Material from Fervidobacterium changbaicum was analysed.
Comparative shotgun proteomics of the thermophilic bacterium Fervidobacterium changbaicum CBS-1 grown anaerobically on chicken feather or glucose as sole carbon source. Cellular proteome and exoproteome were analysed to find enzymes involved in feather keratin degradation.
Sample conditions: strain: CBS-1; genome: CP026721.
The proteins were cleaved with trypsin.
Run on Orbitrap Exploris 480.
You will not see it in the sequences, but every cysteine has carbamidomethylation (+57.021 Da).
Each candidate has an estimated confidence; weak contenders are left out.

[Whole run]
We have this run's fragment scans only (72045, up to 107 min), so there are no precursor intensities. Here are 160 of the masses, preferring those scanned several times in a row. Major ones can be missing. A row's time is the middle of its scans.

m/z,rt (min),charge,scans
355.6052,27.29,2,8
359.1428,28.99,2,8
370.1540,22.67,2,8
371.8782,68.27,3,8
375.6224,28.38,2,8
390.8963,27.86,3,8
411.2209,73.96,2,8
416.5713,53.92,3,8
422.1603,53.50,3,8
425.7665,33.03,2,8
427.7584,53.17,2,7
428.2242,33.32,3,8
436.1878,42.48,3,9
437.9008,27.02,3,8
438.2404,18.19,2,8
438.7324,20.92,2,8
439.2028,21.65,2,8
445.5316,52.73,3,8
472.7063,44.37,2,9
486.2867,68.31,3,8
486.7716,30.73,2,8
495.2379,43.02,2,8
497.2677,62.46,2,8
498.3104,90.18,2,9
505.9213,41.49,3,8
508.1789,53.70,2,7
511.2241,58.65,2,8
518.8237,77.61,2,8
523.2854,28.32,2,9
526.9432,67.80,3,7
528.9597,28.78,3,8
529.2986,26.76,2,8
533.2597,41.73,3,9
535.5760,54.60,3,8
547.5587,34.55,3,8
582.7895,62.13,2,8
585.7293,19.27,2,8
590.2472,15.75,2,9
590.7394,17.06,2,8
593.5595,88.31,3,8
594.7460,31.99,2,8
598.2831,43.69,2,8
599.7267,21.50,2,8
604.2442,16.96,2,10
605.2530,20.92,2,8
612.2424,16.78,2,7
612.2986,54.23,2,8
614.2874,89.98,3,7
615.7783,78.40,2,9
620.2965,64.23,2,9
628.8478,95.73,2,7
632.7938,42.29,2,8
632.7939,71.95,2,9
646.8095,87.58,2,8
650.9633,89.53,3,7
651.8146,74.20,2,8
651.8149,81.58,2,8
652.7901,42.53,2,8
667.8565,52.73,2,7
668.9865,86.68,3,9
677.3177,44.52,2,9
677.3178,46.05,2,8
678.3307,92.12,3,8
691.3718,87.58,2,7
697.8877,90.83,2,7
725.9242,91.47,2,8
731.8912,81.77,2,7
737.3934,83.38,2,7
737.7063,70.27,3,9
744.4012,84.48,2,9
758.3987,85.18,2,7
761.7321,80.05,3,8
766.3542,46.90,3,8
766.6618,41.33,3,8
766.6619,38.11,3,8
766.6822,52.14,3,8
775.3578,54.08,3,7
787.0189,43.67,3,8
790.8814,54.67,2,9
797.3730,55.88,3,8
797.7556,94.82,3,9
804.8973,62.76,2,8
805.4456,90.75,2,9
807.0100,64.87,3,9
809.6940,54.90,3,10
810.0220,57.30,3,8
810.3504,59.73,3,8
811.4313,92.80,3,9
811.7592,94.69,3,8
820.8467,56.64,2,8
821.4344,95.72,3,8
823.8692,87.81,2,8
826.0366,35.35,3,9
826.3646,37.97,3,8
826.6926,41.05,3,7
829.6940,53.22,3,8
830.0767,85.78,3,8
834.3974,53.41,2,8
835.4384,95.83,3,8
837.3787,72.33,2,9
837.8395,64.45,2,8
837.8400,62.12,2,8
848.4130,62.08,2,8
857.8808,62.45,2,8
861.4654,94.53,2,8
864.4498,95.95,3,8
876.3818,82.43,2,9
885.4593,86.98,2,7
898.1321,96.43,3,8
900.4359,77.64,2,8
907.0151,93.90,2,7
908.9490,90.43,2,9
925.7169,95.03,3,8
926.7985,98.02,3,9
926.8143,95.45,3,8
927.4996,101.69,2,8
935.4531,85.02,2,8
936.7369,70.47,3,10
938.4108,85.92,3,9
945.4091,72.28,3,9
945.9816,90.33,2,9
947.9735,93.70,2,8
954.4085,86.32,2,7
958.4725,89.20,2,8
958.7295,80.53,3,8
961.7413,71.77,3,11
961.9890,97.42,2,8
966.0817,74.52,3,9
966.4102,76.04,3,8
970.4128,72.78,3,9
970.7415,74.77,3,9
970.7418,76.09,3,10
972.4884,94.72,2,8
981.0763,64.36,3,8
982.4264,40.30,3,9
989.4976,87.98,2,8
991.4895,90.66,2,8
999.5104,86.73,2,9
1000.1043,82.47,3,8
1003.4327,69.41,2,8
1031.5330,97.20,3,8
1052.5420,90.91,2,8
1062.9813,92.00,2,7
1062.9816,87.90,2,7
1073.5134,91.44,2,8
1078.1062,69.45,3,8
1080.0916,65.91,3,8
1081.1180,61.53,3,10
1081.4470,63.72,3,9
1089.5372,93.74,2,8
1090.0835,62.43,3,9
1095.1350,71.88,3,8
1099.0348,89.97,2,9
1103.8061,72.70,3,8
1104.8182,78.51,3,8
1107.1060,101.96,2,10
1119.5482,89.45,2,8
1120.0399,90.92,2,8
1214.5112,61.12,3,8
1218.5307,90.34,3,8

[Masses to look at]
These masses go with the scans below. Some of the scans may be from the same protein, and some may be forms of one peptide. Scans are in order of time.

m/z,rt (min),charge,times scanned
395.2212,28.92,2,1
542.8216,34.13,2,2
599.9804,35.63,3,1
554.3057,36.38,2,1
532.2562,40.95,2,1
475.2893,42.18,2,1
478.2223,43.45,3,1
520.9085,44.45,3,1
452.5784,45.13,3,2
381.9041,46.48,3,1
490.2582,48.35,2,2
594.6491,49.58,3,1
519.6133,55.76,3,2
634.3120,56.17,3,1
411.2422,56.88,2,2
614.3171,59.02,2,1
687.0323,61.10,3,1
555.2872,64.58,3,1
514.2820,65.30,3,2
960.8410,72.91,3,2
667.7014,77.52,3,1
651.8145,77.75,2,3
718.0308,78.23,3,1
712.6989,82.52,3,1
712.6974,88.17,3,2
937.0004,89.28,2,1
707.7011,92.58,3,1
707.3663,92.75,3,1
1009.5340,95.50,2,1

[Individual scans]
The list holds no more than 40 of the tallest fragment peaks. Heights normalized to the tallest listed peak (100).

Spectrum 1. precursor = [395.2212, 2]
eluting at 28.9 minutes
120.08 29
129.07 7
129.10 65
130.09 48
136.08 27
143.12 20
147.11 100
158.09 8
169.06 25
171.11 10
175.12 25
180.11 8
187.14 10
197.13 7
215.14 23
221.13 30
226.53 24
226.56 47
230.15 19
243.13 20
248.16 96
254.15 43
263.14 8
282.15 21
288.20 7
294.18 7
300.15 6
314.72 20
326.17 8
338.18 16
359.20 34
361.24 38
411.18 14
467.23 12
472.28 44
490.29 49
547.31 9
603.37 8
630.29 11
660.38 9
Assignment: EGIEITK (prob. 99%)
Fragment matches:
147.11,y1
248.16,y2
129.10,y1-18
490.29,y4
130.09,y1-17
472.28,y4-18
361.24,y3
169.06,b2-18
215.14,internal IT
282.15,b3-18
243.13,internal IE
143.12,internal GI-28
230.15,y2-18
411.18,b4-18
171.11,internal GI
187.14,internal IT-28
660.38,y6
603.37,y5
197.13,internal IT-18
300.15,b3

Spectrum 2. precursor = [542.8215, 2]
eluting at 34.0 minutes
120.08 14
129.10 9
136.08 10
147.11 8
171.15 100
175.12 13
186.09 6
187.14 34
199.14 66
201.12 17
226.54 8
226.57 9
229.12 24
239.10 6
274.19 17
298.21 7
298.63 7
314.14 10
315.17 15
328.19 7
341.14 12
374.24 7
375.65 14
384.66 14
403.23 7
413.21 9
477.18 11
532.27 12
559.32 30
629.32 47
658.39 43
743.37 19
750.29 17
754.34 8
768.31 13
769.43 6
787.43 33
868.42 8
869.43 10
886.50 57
Assignment: VVVEVGQQVK (prob. 99%)
Fragment matches:
171.15,a2
199.14,b2
886.50,y8
658.39,y6
787.43,y7
559.32,y5
229.12,internal VE
201.12,internal VE-28
314.14,internal GQQ
129.10,y1-18
413.21,internal VGQQ
147.11,y1
328.19,internal VVE
374.24,y3
298.21,b3
186.09,internal GQ
769.43,y7-18
Probably mixed in: HSHDFGSINPEEVR [z=3] - y1 175.12, y2 274.19, y3 403.23, b4 477.18, y4 532.27, y5 629.32, y6 743.37, b7 768.31

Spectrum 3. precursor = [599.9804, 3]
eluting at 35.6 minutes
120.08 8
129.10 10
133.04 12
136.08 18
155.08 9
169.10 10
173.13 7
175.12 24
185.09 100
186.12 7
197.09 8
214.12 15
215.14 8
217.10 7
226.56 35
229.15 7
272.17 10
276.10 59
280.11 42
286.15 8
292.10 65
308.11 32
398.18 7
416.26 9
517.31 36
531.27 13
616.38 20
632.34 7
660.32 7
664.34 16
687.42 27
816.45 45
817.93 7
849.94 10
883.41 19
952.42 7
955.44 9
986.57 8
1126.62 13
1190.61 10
Assignment: VNSAVHGM(+15.99)AVEAVTIQR (prob. 99%)
Fragment matches:
276.10,internal GM(+15.99)A
816.45,y7
517.31,y4
687.42,y6
175.12,y1
616.38,y5
883.41,b9
664.34,y12^2
214.12,b2
1126.62,y11-64
1190.61,y11
849.94,y16^2
416.26,y3
197.09,b2-17
986.57,y9
286.15,y2-17
186.12,a2
398.18,b8-17^2
817.93,y16-64^2

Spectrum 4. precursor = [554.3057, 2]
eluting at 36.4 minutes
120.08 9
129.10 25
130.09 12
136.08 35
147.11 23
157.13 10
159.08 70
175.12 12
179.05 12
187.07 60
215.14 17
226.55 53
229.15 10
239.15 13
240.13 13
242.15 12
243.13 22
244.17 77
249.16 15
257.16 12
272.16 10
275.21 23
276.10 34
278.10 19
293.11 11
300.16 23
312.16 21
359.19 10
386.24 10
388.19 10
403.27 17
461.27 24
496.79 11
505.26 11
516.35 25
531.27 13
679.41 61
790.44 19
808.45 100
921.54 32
Assignment: DAIEYLQKK (prob. 99%)
Fragment matches:
808.45,y6
159.08,a2
679.41,y5
187.07,b2
136.08,immonium Y
921.54,y7
516.35,y4
129.10,y1-18
461.27,y7^2
275.21,y2
300.16,b3
147.11,y1
243.13,internal IE
790.44,y6-18
215.14,internal IE-28
403.27,y3
257.16,internal QK
242.15,internal LQ
130.09,y1-17
293.11,internal EY
496.79,y8^2
272.16,a3
386.24,y3-17

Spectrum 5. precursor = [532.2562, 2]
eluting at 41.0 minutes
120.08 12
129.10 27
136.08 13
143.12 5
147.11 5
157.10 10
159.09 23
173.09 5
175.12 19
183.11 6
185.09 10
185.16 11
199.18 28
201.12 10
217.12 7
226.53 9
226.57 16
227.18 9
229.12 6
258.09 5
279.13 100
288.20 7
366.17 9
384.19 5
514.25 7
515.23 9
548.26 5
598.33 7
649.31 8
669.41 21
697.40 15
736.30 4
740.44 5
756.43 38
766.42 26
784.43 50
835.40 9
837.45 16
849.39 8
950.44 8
Assignment: LDWTNASKE (prob. 80%)
Fragment matches:
159.09,immonium W
201.12,a2
835.40,y7
950.44,y8
649.31,y6
229.12,b2
548.26,y5

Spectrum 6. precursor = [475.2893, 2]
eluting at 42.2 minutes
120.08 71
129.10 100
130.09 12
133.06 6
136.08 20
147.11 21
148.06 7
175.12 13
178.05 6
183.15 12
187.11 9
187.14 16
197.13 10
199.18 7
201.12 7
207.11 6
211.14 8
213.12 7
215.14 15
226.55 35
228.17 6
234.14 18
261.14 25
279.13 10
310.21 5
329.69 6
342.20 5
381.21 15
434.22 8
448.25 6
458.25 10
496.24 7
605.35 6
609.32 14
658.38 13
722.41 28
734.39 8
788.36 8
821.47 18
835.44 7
Assignment: KVILDFSK (prob. 99%)
Fragment matches:
129.10,y1-18
120.08,immonium F
722.41,y6
147.11,y1
821.47,y7
234.14,y2
381.21,y3
609.32,y5
130.09,y1-17
211.14,b2-17
496.24,y4
228.17,b2
342.20,internal ILD

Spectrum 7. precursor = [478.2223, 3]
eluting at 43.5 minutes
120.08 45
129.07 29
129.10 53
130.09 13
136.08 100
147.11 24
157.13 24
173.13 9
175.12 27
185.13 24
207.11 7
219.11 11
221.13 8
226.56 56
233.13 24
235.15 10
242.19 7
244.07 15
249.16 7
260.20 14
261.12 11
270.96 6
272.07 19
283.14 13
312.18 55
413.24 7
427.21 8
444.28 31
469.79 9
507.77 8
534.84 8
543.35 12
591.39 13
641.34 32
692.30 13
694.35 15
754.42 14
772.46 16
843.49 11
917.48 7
Assignment: ECEPYLTIDHR (prob. 99%)
Fragment matches:
136.08,immonium Y
312.18,y2
641.34,y5
175.12,y1
272.07,b2-18
754.42,y6
427.21,y3
507.77,y8^2
917.48,y7

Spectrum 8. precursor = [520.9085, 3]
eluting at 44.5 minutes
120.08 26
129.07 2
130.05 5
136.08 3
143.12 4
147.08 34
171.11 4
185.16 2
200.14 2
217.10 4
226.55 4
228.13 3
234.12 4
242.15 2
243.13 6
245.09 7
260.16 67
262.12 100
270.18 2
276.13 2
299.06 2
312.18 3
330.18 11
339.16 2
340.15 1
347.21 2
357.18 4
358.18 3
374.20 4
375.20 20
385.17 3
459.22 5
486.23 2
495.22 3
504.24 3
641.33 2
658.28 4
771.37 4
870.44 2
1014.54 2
Assignment: GAECEPYLTIDHR (prob. 40%)
Fragment matches:
312.18,y2
136.08,immonium Y
129.07,b2
641.33,y5
1014.54,y8

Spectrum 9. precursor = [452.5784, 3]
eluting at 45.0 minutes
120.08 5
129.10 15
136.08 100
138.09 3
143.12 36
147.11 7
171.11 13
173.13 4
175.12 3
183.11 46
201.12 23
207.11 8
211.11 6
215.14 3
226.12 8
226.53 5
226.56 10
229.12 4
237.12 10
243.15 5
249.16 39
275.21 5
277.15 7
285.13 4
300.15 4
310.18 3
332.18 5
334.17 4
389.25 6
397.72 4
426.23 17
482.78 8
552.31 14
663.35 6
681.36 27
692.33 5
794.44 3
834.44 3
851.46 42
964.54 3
Assignment: EVYIGIEYNKK (prob. 99%)
Fragment matches:
136.08,immonium Y
851.46,y7
249.16,internal YI-28
143.12,internal IG-28
681.36,y5
201.12,a2
426.23,y7^2
129.10,y1-18
552.31,y4
171.11,internal IG
482.78,y8^2
277.15,internal YI
147.11,y1
663.35,y5-18
389.25,y3
211.11,b2-18
332.18,y5-18^2
275.21,y2
243.15,internal NK
300.15,internal GIE
229.12,b2
397.72,y6^2
334.17,internal YIG
834.44,y7-17
964.54,y8
794.44,y6

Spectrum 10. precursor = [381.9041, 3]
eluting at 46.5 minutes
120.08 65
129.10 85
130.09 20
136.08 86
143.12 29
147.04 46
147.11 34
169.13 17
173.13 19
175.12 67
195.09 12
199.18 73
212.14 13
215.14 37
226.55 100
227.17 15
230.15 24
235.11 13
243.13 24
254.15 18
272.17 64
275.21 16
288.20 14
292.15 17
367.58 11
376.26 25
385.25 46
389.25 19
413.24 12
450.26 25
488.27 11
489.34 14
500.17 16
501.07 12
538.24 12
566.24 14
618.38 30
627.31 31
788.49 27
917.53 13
Assignment: LLEGIEITKK (prob. 99%)
Fragment matches:
129.10,y1-18
199.18,a2
147.11,y1
618.38,y5
788.49,y7
450.26,y8-18^2
376.26,y3
130.09,y1-17
275.21,y2
227.17,b2
489.34,y4
917.53,y8
413.24,b4

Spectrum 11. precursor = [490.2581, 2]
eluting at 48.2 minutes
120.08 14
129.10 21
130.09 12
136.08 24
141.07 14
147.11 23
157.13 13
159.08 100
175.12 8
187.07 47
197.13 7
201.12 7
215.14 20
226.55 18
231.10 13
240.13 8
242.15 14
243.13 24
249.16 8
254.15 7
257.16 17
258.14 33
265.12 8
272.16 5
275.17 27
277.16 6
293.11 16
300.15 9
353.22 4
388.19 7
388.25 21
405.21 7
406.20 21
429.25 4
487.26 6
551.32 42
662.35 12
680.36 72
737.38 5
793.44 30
Compared with scan 4, this peptide measures about 128.10 Da lighter. Recurring here: scan 4's b2, b3 and y1. Moved by the same mass: that scan's y3 to 275.17 (y2 here), y4 to 388.25 (y3 here), y5 to 551.32 (y4 here), y6 to 680.36 (y5 here), y7 to 793.44 (y6 here).
Assignment: DAIEYLQK (prob. 99%)
Fragment matches:
159.08,a2
680.36,y5
187.07,b2
551.32,y4
258.14,y2-17
793.44,y6
275.17,y2
136.08,immonium Y
243.13,internal IE
147.11,y1
406.20,internal IEY
129.10,y1-18
388.25,y3
215.14,internal IE-28
257.16,y2-18
293.11,internal EY
242.15,internal LQ
662.35,y5-18
130.09,y1-17
300.15,b3
265.12,internal EY-28
249.16,internal YL-28
405.21,internal YLQ
388.19,internal IEY-18
277.16,internal YL
272.16,a3

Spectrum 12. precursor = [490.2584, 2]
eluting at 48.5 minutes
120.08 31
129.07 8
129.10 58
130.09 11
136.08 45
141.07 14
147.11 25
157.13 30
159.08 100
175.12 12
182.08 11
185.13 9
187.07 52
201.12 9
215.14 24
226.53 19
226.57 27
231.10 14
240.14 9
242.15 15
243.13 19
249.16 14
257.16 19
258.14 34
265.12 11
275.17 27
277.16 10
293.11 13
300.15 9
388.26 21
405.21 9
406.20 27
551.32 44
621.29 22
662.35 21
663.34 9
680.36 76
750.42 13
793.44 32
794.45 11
Same precursor as scan 11 and at about the same time. Shared peaks include scan 11's b2, b3, y1, y2, y3, y4, y5 and y6.
Assignment: DAIEYLQK (prob. 99%)
Fragment matches:
159.08,a2
680.36,y5
129.10,y1-18
187.07,b2
136.08,immonium Y
551.32,y4
258.14,y2-17
793.44,y6
157.13,internal AI-28
275.17,y2
406.20,internal IEY
147.11,y1
215.14,internal IE-28
388.26,y3
662.35,y5-18
257.16,y2-18
243.13,internal IE
242.15,internal LQ
249.16,internal YL-28
293.11,internal EY
265.12,internal EY-28
130.09,y1-17
277.16,internal YL
405.21,internal YLQ
185.13,internal AI
300.15,b3
663.34,y5-17

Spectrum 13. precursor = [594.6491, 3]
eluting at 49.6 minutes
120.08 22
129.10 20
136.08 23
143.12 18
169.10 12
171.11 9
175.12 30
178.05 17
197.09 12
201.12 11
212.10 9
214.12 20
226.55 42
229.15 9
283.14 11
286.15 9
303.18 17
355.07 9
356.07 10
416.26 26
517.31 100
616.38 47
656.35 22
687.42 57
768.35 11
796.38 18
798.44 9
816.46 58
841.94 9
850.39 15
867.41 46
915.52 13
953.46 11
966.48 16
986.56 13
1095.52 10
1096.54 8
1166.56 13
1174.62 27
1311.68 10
Against scan 3, the neutral mass is about 15.99 Da lighter. Recurring here: scan 3's b2, y1, y3, y4, y5, y6, y7 and y9. Moved by the same mass, divided by the ion's charge: that scan's b9 to 867.41, y11 to 1174.62, y12^2 to 656.35, y16^2 to 841.94.
Assignment: VNSAVHGMAVEAVTIQR (prob. 99%)
Fragment matches:
517.31,y4
816.46,y7
687.42,y6
616.38,y5
867.41,b9
175.12,y1
1174.62,y11
416.26,y3
656.35,y12^2
214.12,b2
796.38,b8
143.12,internal AV-28
303.18,y2
966.48,b10
850.39,b9-17
1166.56,b12
915.52,y8
986.56,y9
197.09,b2-17
201.12,internal VT
1095.52,b11
1311.68,y12
286.15,y2-17
798.44,y7-18
841.94,y16^2
171.11,internal AV

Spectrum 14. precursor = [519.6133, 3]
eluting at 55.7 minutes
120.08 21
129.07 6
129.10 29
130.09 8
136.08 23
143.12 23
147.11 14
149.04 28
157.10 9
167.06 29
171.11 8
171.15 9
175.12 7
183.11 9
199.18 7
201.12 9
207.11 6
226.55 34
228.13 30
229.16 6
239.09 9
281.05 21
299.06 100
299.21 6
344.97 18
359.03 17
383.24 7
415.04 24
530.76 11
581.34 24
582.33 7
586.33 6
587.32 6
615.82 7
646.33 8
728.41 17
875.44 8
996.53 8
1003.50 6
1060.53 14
Assignment: AGVVGLGGAM(+15.99)FPTHVK (prob. 99%)
Fragment matches:
228.13,b3
129.10,y1-18
581.34,y5
120.08,immonium F
728.41,y6
147.11,y1
1060.53,y10
530.76,y10^2
130.09,y1-17
875.44,y7
383.24,y3
615.82,y12^2
129.07,b2
229.16,y2-17
1003.50,y9

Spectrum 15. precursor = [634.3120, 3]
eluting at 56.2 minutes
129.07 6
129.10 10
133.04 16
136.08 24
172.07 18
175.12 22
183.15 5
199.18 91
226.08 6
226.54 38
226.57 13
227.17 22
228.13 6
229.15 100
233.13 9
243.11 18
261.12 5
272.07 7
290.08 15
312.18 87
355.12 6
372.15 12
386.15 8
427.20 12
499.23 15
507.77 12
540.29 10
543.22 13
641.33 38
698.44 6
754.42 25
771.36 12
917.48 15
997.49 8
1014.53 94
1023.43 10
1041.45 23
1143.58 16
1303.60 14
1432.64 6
Compared with scan 7, this peptide measures about 468.27 Da heavier. The peaks in common include that scan's y1, y2, y3, y5, y6, y7 and y8^2.
Assignment: IINGAECEPYLTIDHR (prob. 99%)
Fragment matches:
1014.53,y8
199.18,a2
312.18,y2
641.33,y5
754.42,y6
136.08,immonium Y
227.17,b2
175.12,y1
243.11,internal NGA
172.07,internal NG
1143.58,y9
133.04,immonium C(cam)
290.08,internal EC
917.48,y7
1303.60,y10
427.20,y3
372.15,internal NGAE
507.77,y8^2
540.29,y4
233.13,internal PY-28
272.07,internal EC-18
228.13,internal IN
1432.64,y11
129.07,internal GA
261.12,internal PY

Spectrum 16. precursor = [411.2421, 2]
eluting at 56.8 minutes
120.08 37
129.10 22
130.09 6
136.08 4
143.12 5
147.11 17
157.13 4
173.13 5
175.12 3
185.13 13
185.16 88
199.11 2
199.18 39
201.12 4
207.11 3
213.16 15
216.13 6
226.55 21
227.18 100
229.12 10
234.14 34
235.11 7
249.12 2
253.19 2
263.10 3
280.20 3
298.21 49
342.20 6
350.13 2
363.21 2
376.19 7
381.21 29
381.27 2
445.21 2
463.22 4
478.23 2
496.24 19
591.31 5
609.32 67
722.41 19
Against scan 6, this peptide measures about 128.09 Da lighter. Shared peaks include that scan's y1, y2, y3, y4, y5 and y6.
Assignment: VILDFSK (prob. 90%); else VLLDFSK (prob. 10%)
Fragment matches for the leading candidate:
227.18,internal IL
185.16,a2
609.32,y5
199.18,internal IL-28
120.08,immonium F
234.14,y2
381.21,y3
129.10,y1-18
496.24,y4
722.41,y6
147.11,y1
213.16,b2
229.12,internal LD
376.19,internal LDF
235.11,internal FS
216.13,y2-18
130.09,y1-17
342.20,internal ILD
591.31,y5-18
463.22,internal LDFS
201.12,internal LD-28
263.10,internal DF
207.11,internal FS-28
363.21,y3-18
350.13,internal DFS

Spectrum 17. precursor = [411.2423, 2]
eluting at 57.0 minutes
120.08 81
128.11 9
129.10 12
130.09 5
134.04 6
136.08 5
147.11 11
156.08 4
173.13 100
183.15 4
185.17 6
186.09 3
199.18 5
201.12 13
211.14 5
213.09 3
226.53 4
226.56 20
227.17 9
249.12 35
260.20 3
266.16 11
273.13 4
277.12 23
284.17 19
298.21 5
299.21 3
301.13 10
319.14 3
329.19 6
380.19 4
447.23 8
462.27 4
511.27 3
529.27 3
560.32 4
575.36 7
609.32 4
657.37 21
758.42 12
Assignment: VILDFSK (prob. 25%); else VIFLDSK (prob. 5%)
Fragment matches for the leading candidate:
120.08,immonium F
657.37,b6-18
129.10,y1-18
147.11,y1
185.17,a2
130.09,y1-17
609.32,y5

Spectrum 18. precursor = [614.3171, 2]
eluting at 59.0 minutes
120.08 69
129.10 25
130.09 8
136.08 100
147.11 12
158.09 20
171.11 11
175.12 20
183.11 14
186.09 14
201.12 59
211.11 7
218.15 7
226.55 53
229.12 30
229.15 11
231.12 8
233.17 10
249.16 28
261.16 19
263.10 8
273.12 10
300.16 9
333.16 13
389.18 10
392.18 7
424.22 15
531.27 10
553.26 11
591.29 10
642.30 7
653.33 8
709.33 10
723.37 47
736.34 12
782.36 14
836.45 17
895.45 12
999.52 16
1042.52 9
Relative to scan 9, the neutral mass is about 128.09 Da lighter. Recurring here: scan 9's b2 and y1. Shifted by that mass: that scan's y3 to 261.16 (y2 here), y4 to 424.22 (y3 here), y5 to 553.26 (y4 here), y7 to 723.37 (y6 here), y8 to 836.45 (y7 here).
Assignment: EVYIGIEYNK (prob. 99%)
Fragment matches:
136.08,immonium Y
201.12,a2
723.37,y6
229.12,b2
129.10,y1-18
261.16,y2
836.45,y7
999.52,y8
424.22,y3
147.11,y1
171.11,internal IG
553.26,y4
300.16,internal GIE
130.09,y1-17
392.18,b3
211.11,b2-18
Probably mixed in: NAFIEFTGNSK [z=2] - b2 186.09, b3 333.16, y6 653.33, y8 895.45, y9 1042.52

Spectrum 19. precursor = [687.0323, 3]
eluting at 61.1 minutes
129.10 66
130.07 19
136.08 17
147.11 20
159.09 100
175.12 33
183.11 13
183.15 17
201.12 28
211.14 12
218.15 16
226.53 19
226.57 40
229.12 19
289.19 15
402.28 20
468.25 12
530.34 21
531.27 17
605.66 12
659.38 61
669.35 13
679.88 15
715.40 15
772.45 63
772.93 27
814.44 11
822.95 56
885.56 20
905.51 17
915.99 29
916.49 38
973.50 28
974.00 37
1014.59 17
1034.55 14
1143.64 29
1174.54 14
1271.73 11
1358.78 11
Assignment: LDWTNASKEELIEQVKR (prob. 99%)
Fragment matches:
159.09,immonium W
659.38,y5
822.95,y14^2
916.49,y15^2 isotope
974.00,y16^2 isotope
175.12,y1
915.99,y15^2
1143.64,y9
201.12,a2
973.50,y16^2
530.34,y4
402.28,y3
885.56,y7
229.12,b2
1014.59,y8
715.40,y12^2
679.88,y11^2
1174.54,b10
1271.73,y10
1358.78,y11
814.44,y14-17^2

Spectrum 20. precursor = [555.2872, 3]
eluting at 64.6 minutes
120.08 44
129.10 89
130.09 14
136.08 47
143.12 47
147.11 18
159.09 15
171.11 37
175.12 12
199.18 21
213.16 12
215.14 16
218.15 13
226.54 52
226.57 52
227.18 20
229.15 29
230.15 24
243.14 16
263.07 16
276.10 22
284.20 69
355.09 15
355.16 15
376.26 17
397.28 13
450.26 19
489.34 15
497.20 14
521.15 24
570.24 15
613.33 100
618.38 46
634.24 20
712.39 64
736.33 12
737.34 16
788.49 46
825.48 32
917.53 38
Relative to scan 10, this peptide measures about 520.15 Da heavier. The peaks in common include scan 10's y1, y3, y4, y5, y7 and y8.
Assignment: M(+15.99)DEELLEGIEITKK (prob. 99%)
Fragment matches:
129.10,y1-18
788.49,y7
618.38,y5
917.53,y8
521.15,b4
634.24,b5
450.26,y8-18^2
147.11,y1
376.26,y3
263.07,b2
570.24,b5-64
489.34,y4
130.09,y1-17

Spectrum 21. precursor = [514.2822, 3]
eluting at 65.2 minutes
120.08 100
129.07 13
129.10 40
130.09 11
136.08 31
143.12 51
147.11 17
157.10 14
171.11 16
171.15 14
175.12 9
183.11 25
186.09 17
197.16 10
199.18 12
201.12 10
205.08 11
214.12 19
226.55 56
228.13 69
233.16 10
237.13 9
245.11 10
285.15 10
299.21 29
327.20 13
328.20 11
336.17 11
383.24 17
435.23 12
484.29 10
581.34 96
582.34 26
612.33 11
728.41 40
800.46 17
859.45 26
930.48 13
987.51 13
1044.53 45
Relative to scan 14, this peptide measures about 15.99 Da lighter. The peaks in common include scan 14's b2, b3, y1, y3, y5 and y6. Moved by the same mass: scan 14's y7 to 859.45, y9 to 987.51, y10 to 1044.53.
Assignment: AGVVGLGGAMFPTHVK (prob. 99%)
Fragment matches:
120.08,immonium F
581.34,y5
228.13,b3
143.12,internal GL-28
1044.53,y10
129.10,y1-18
728.41,y6
299.21,a4
859.45,y7
147.11,y1
186.09,internal GGA
383.24,y3
171.11,internal GL
157.10,internal GV
327.20,b4
129.07,b2
987.51,y9
930.48,y8
435.23,internal PTHV
336.17,internal PTH
130.09,y1-17
484.29,y4
285.15,internal GLGG
237.13,internal HV

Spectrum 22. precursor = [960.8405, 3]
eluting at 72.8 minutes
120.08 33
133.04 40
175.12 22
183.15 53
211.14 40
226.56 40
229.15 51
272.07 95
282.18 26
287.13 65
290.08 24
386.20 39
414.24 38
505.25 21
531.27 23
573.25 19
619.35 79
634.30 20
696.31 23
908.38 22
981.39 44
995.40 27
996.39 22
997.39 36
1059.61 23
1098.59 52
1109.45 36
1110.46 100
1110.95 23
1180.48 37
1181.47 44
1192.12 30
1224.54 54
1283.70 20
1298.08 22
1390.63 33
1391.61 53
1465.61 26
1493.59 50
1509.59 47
Assignment: TGQVIGEPQGPISAYVHSPVTGTVTSVAK (prob. 60%)
Fragment matches:
287.13,b3
1098.59,y22^2
386.20,b4
1059.61,y11
1283.70,y13

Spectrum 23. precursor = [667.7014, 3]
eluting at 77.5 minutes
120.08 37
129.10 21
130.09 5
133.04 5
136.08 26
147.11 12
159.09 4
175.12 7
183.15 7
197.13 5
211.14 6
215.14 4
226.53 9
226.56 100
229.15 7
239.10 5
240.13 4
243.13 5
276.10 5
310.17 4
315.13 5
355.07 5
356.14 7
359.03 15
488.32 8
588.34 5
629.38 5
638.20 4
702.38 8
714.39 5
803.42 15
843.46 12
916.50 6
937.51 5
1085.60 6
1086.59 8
Assignment: KFVLPEELELTNAQEIK (prob. 90%)
Fragment matches:
120.08,immonium F
129.10,y1-18
803.42,y7
147.11,y1
843.46,b7
702.38,y6
488.32,b4
1086.59,b9 isotope
356.14,internal PEE
916.50,y8
1085.60,b9
588.34,y5
130.09,y1-17

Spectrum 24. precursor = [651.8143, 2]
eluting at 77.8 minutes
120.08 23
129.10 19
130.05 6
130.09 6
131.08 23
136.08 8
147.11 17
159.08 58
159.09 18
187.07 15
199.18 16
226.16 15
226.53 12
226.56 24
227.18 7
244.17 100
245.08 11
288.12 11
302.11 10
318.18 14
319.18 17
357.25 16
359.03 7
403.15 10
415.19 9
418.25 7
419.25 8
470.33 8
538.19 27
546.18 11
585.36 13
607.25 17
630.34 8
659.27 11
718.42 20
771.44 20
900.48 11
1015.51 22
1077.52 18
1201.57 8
Assignment: TGEDEWDLLPK (prob. 99%)
Fragment matches:
244.17,y2
159.08,b2
131.08,a2
1015.51,y8
771.44,y6
129.10,y1-18
159.09,immonium W
147.11,y1
199.18,internal LL-28
357.25,y3
226.16,y2-18
187.07,internal GE
585.36,y5
546.18,internal DEWD
900.48,y7
245.08,internal ED
288.12,b3
403.15,b4
415.19,internal WDL
470.33,y4
1201.57,y10
227.18,internal LL
130.09,y1-17

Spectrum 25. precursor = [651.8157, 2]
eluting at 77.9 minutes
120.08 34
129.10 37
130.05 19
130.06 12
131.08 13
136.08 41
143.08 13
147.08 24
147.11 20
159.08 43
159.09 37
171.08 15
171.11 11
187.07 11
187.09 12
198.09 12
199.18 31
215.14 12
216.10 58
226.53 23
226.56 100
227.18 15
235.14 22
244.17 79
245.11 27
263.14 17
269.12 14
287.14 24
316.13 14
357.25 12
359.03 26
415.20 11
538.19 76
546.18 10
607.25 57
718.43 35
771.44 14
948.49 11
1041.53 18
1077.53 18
Same precursor as scan 24 and at about the same time. The peaks in common include that scan's b2, y1, y2, y3 and y6.
Assignment: TGEDEWDLLPK (prob. 99%)
Fragment matches:
244.17,y2
159.08,b2
159.09,immonium W
129.10,y1-18
147.11,y1
771.44,y6
131.08,a2
357.25,y3
415.20,internal WDL
546.18,internal DEWD

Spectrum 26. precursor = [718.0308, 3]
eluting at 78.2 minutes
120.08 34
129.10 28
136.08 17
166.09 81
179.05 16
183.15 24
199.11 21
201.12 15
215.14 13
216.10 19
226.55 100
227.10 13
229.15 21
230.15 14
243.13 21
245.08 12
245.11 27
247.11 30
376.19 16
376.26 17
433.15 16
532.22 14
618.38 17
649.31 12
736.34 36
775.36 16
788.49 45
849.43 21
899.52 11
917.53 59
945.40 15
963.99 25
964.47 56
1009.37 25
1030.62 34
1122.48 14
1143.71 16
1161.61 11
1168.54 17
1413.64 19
Compared with scan 20, the neutral mass is about 488.23 Da heavier. Shared peaks include that scan's y3, y5, y7 and y8. Moved by the same mass: that scan's b4 to 1009.37 (b8 here), b5 to 1122.48 (b9 here).
Assignment: VM(+15.99)LEM(+15.99)DEELLEGIEITKK (prob. 90%)
Fragment matches:
917.53,y8
788.49,y7
1030.62,y9
247.11,b2
129.10,y1-18
1009.37,b8
376.26,y3
618.38,y5
1143.71,y10
1122.48,b9
899.52,y8-18

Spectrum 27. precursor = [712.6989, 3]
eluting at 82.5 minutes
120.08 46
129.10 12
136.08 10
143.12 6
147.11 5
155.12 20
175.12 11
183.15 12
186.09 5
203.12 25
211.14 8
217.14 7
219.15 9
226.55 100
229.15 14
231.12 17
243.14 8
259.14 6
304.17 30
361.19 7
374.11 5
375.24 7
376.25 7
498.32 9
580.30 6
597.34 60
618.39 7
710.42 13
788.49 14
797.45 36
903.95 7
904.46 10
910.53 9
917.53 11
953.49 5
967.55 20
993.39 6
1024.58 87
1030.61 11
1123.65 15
Relative to scan 26, this peptide measures about 16.00 Da lighter. Shared peaks include that scan's y3, y5, y7, y8 and y9. Moved by the same mass: scan 26's b2 to 231.12, b8 to 993.39.
Assignment: VMLEM(+15.99)DEELLEGIEITKK (prob. 90%)
Fragment matches:
203.12,a2
231.12,b2
788.49,y7
129.10,y1-18
1030.61,y9
917.53,y8
618.39,y5
376.25,y3
993.39,b8
953.49,y16^2
147.11,y1

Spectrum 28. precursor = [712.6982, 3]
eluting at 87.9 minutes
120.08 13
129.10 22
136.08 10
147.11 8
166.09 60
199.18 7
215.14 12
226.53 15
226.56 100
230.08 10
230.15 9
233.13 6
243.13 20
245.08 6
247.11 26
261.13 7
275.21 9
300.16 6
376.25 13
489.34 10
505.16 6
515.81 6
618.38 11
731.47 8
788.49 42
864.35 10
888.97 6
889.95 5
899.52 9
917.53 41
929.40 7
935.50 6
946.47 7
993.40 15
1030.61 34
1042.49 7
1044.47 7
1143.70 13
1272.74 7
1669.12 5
Same precursor as scan 27, but 5 min later. A modification may sit on another residue here, which would move the fragments between the two sites. The peaks in common include scan 27's b8, y1, y3, y5, y7, y8 and y9.
Assignment: VM(+15.99)LEMDEELLEGIEITKK (prob. 99%)
Fragment matches:
788.49,y7
917.53,y8
1030.61,y9
247.11,b2
129.10,y1-18
243.13,internal LE
993.40,b8
376.25,y3
1143.70,y10
215.14,internal IT
618.38,y5
864.35,b7
489.34,y4
899.52,y8-18
275.21,y2
230.15,internal TK
731.47,y6
147.11,y1
261.13,internal M(+15.99)L
1272.74,y11
929.40,b8-64
233.13,internal M(+15.99)L-28
505.16,internal EMDE
300.16,internal LEG
515.81,y9^2
245.08,internal DE

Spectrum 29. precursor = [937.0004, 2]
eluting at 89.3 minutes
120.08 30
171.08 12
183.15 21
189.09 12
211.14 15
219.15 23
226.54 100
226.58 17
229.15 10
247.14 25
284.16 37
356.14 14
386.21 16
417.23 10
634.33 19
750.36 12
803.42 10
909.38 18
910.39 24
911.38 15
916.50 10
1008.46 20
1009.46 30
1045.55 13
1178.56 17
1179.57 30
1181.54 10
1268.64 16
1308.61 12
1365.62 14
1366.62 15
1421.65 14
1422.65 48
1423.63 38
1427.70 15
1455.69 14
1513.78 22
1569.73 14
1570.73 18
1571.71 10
Assignment: FVLPEELELTNAQEIK (prob. 90%)
Fragment matches:
120.08,immonium F
247.14,b2
219.15,a2
1513.78,y13
1268.64,b11-17
1045.55,y9
803.42,y7
916.50,y8
Probably mixed in: STLFGGEGLVCDFTGPGR [z=2] - b2 189.09, y6 634.33, y8 909.38, y9 1008.46, y11 1178.56, y14 1421.65

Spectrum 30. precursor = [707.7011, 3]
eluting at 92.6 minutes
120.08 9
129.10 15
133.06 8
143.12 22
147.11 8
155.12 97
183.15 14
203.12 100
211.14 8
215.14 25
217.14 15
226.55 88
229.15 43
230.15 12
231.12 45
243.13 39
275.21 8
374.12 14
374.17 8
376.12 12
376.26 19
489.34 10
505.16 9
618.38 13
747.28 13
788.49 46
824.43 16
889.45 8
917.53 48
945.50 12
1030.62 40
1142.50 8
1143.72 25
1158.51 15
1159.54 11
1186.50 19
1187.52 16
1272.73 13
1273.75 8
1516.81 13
Assignment: VMLEMDEELLEGIEITKK isolated at M+1 (prob. 99%)
Fragment matches:
203.12,a2
917.53,y8
788.49,y7
231.12,b2
1030.62,y9
243.13,internal LE
215.14,internal IT
376.26,y3
824.43,y14^2
129.10,y1-18
374.12,internal DEE
1516.81,y13
618.38,y5
1272.73,y11
376.12,internal EMD
945.50,y16^2
230.15,internal TK
489.34,y4
275.21,y2
147.11,y1
374.17,internal MLE

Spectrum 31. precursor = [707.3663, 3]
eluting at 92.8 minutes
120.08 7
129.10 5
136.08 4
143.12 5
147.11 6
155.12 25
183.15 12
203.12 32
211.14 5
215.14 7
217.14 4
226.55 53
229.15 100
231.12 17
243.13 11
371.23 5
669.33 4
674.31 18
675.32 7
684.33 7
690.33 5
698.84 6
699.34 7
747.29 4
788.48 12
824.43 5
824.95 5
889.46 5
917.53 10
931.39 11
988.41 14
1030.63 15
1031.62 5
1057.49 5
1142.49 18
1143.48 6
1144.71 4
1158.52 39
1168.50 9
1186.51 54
Compared with scan 28, this peptide measures about 16.00 Da lighter. Recurring here: scan 28's y1, y7, y8 and y9. Moved by the same mass: scan 28's b2 to 231.12.
Assignment: VMLEMDEELLEGIEITKK (prob. 90%)
Fragment matches:
203.12,a2
231.12,b2
1030.63,y9
788.48,y7
917.53,y8
147.11,y1
129.10,y1-18
824.43,y14^2

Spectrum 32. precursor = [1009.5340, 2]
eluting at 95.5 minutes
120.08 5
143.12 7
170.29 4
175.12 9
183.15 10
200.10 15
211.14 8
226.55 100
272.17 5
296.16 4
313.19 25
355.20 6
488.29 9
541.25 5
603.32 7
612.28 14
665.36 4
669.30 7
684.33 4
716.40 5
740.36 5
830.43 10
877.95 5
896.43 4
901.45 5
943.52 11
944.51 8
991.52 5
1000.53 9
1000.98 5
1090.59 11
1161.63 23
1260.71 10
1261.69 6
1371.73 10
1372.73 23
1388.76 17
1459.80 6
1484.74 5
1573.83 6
Assignment: QALMNAGAVAFLNLDNNIK isolated at M+1 (prob. 99%)
Fragment matches:
313.19,b3
1372.73,y13-17 isotope
1161.63,y10
1388.76,y13
200.10,b2
612.28,b6-17
1090.59,y9
943.52,y8
830.43,y7
1371.73,y13-17
1260.71,y11
488.29,y4
1000.53,precursor-17^2
603.32,y5
669.30,b7-17
1459.80,y14
1573.83,y15
120.08,immonium F
716.40,y6
541.25,b5-17
296.16,b3-17

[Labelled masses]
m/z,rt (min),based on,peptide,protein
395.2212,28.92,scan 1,EGIEITK,rnfC
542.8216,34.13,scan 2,VVVEVGQQVK,rnfC
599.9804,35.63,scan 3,VNSAVHGM(+15.99)AVEAVTIQR,rnfC
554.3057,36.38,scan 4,DAIEYLQKK,rnfC
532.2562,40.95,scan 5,LDWTNASKE (uncertain),"rnfC, if the peptide is right"
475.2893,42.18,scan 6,KVILDFSK,Anti-sigma factor antagonist (A0ABX5QQM1)
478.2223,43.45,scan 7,ECEPYLTIDHR,rnfC
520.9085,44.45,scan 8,GAECEPYLTIDHR (only a guess),"rnfC, if the peptide is right"
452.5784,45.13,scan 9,EVYIGIEYNKK,rnfC
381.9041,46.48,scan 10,LLEGIEITKK,rnfC
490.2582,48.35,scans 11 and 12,DAIEYLQK,rnfC
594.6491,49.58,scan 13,VNSAVHGMAVEAVTIQR,rnfC
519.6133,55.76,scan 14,AGVVGLGGAM(+15.99)FPTHVK,rnfC
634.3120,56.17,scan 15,IINGAECEPYLTIDHR,rnfC
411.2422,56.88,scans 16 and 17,VILDFSK,Anti-sigma factor antagonist (A0ABX5QQM1)
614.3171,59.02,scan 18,EVYIGIEYNK,rnfC
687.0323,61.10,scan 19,LDWTNASKEELIEQVKR,rnfC
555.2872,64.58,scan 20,M(+15.99)DEELLEGIEITKK,rnfC
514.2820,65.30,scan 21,AGVVGLGGAMFPTHVK,rnfC
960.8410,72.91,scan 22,TGQVIGEPQGPISAYVHSPVTGTVTSVAK (uncertain),"rnfC, if the peptide is right"
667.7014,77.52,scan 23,KFVLPEELELTNAQEIK,Anti-sigma factor antagonist (A0ABX5QQM1)
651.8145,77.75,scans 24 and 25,TGEDEWDLLPK,rnfC
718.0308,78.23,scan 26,VM(+15.99)LEM(+15.99)DEELLEGIEITKK,rnfC
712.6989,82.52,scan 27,VMLEM(+15.99)DEELLEGIEITKK,rnfC
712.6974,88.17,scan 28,VM(+15.99)LEMDEELLEGIEITKK,rnfC
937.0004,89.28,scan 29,FVLPEELELTNAQEIK,Anti-sigma factor antagonist (A0ABX5QQM1)
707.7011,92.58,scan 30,VMLEMDEELLEGIEITKK isolated at M+1,rnfC
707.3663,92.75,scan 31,VMLEMDEELLEGIEITKK,rnfC
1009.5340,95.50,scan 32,QALMNAGAVAFLNLDNNIK isolated at M+1,Anti-sigma factor antagonist (A0ABX5QQM1)

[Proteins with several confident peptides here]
- Scans 1, 2, 3, 4, 7, 9, 10, 11, 12, 13, 14, 15, 18, 19, 20, 21, 24, 25, 26, 27, 28, 30 and 31: 15 peptides of Ion-translocating oxidoreductase complex subunit C (rnfC, A0ABX5QUL3). These scans cover residues 46-55, 85-145, 156-189 and 195-214 of its 435 residues. Scans 5, 8 and 22 may belong here too.
- Scans 6, 16, 23, 29 and 32: 5 peptides of Anti-sigma factor antagonist (CBS1_02455, A0ABX5QQM1). These scans cover residues 11-27, 41-48 and 66-84 of its 111 residues. Scan 17 may belong here too.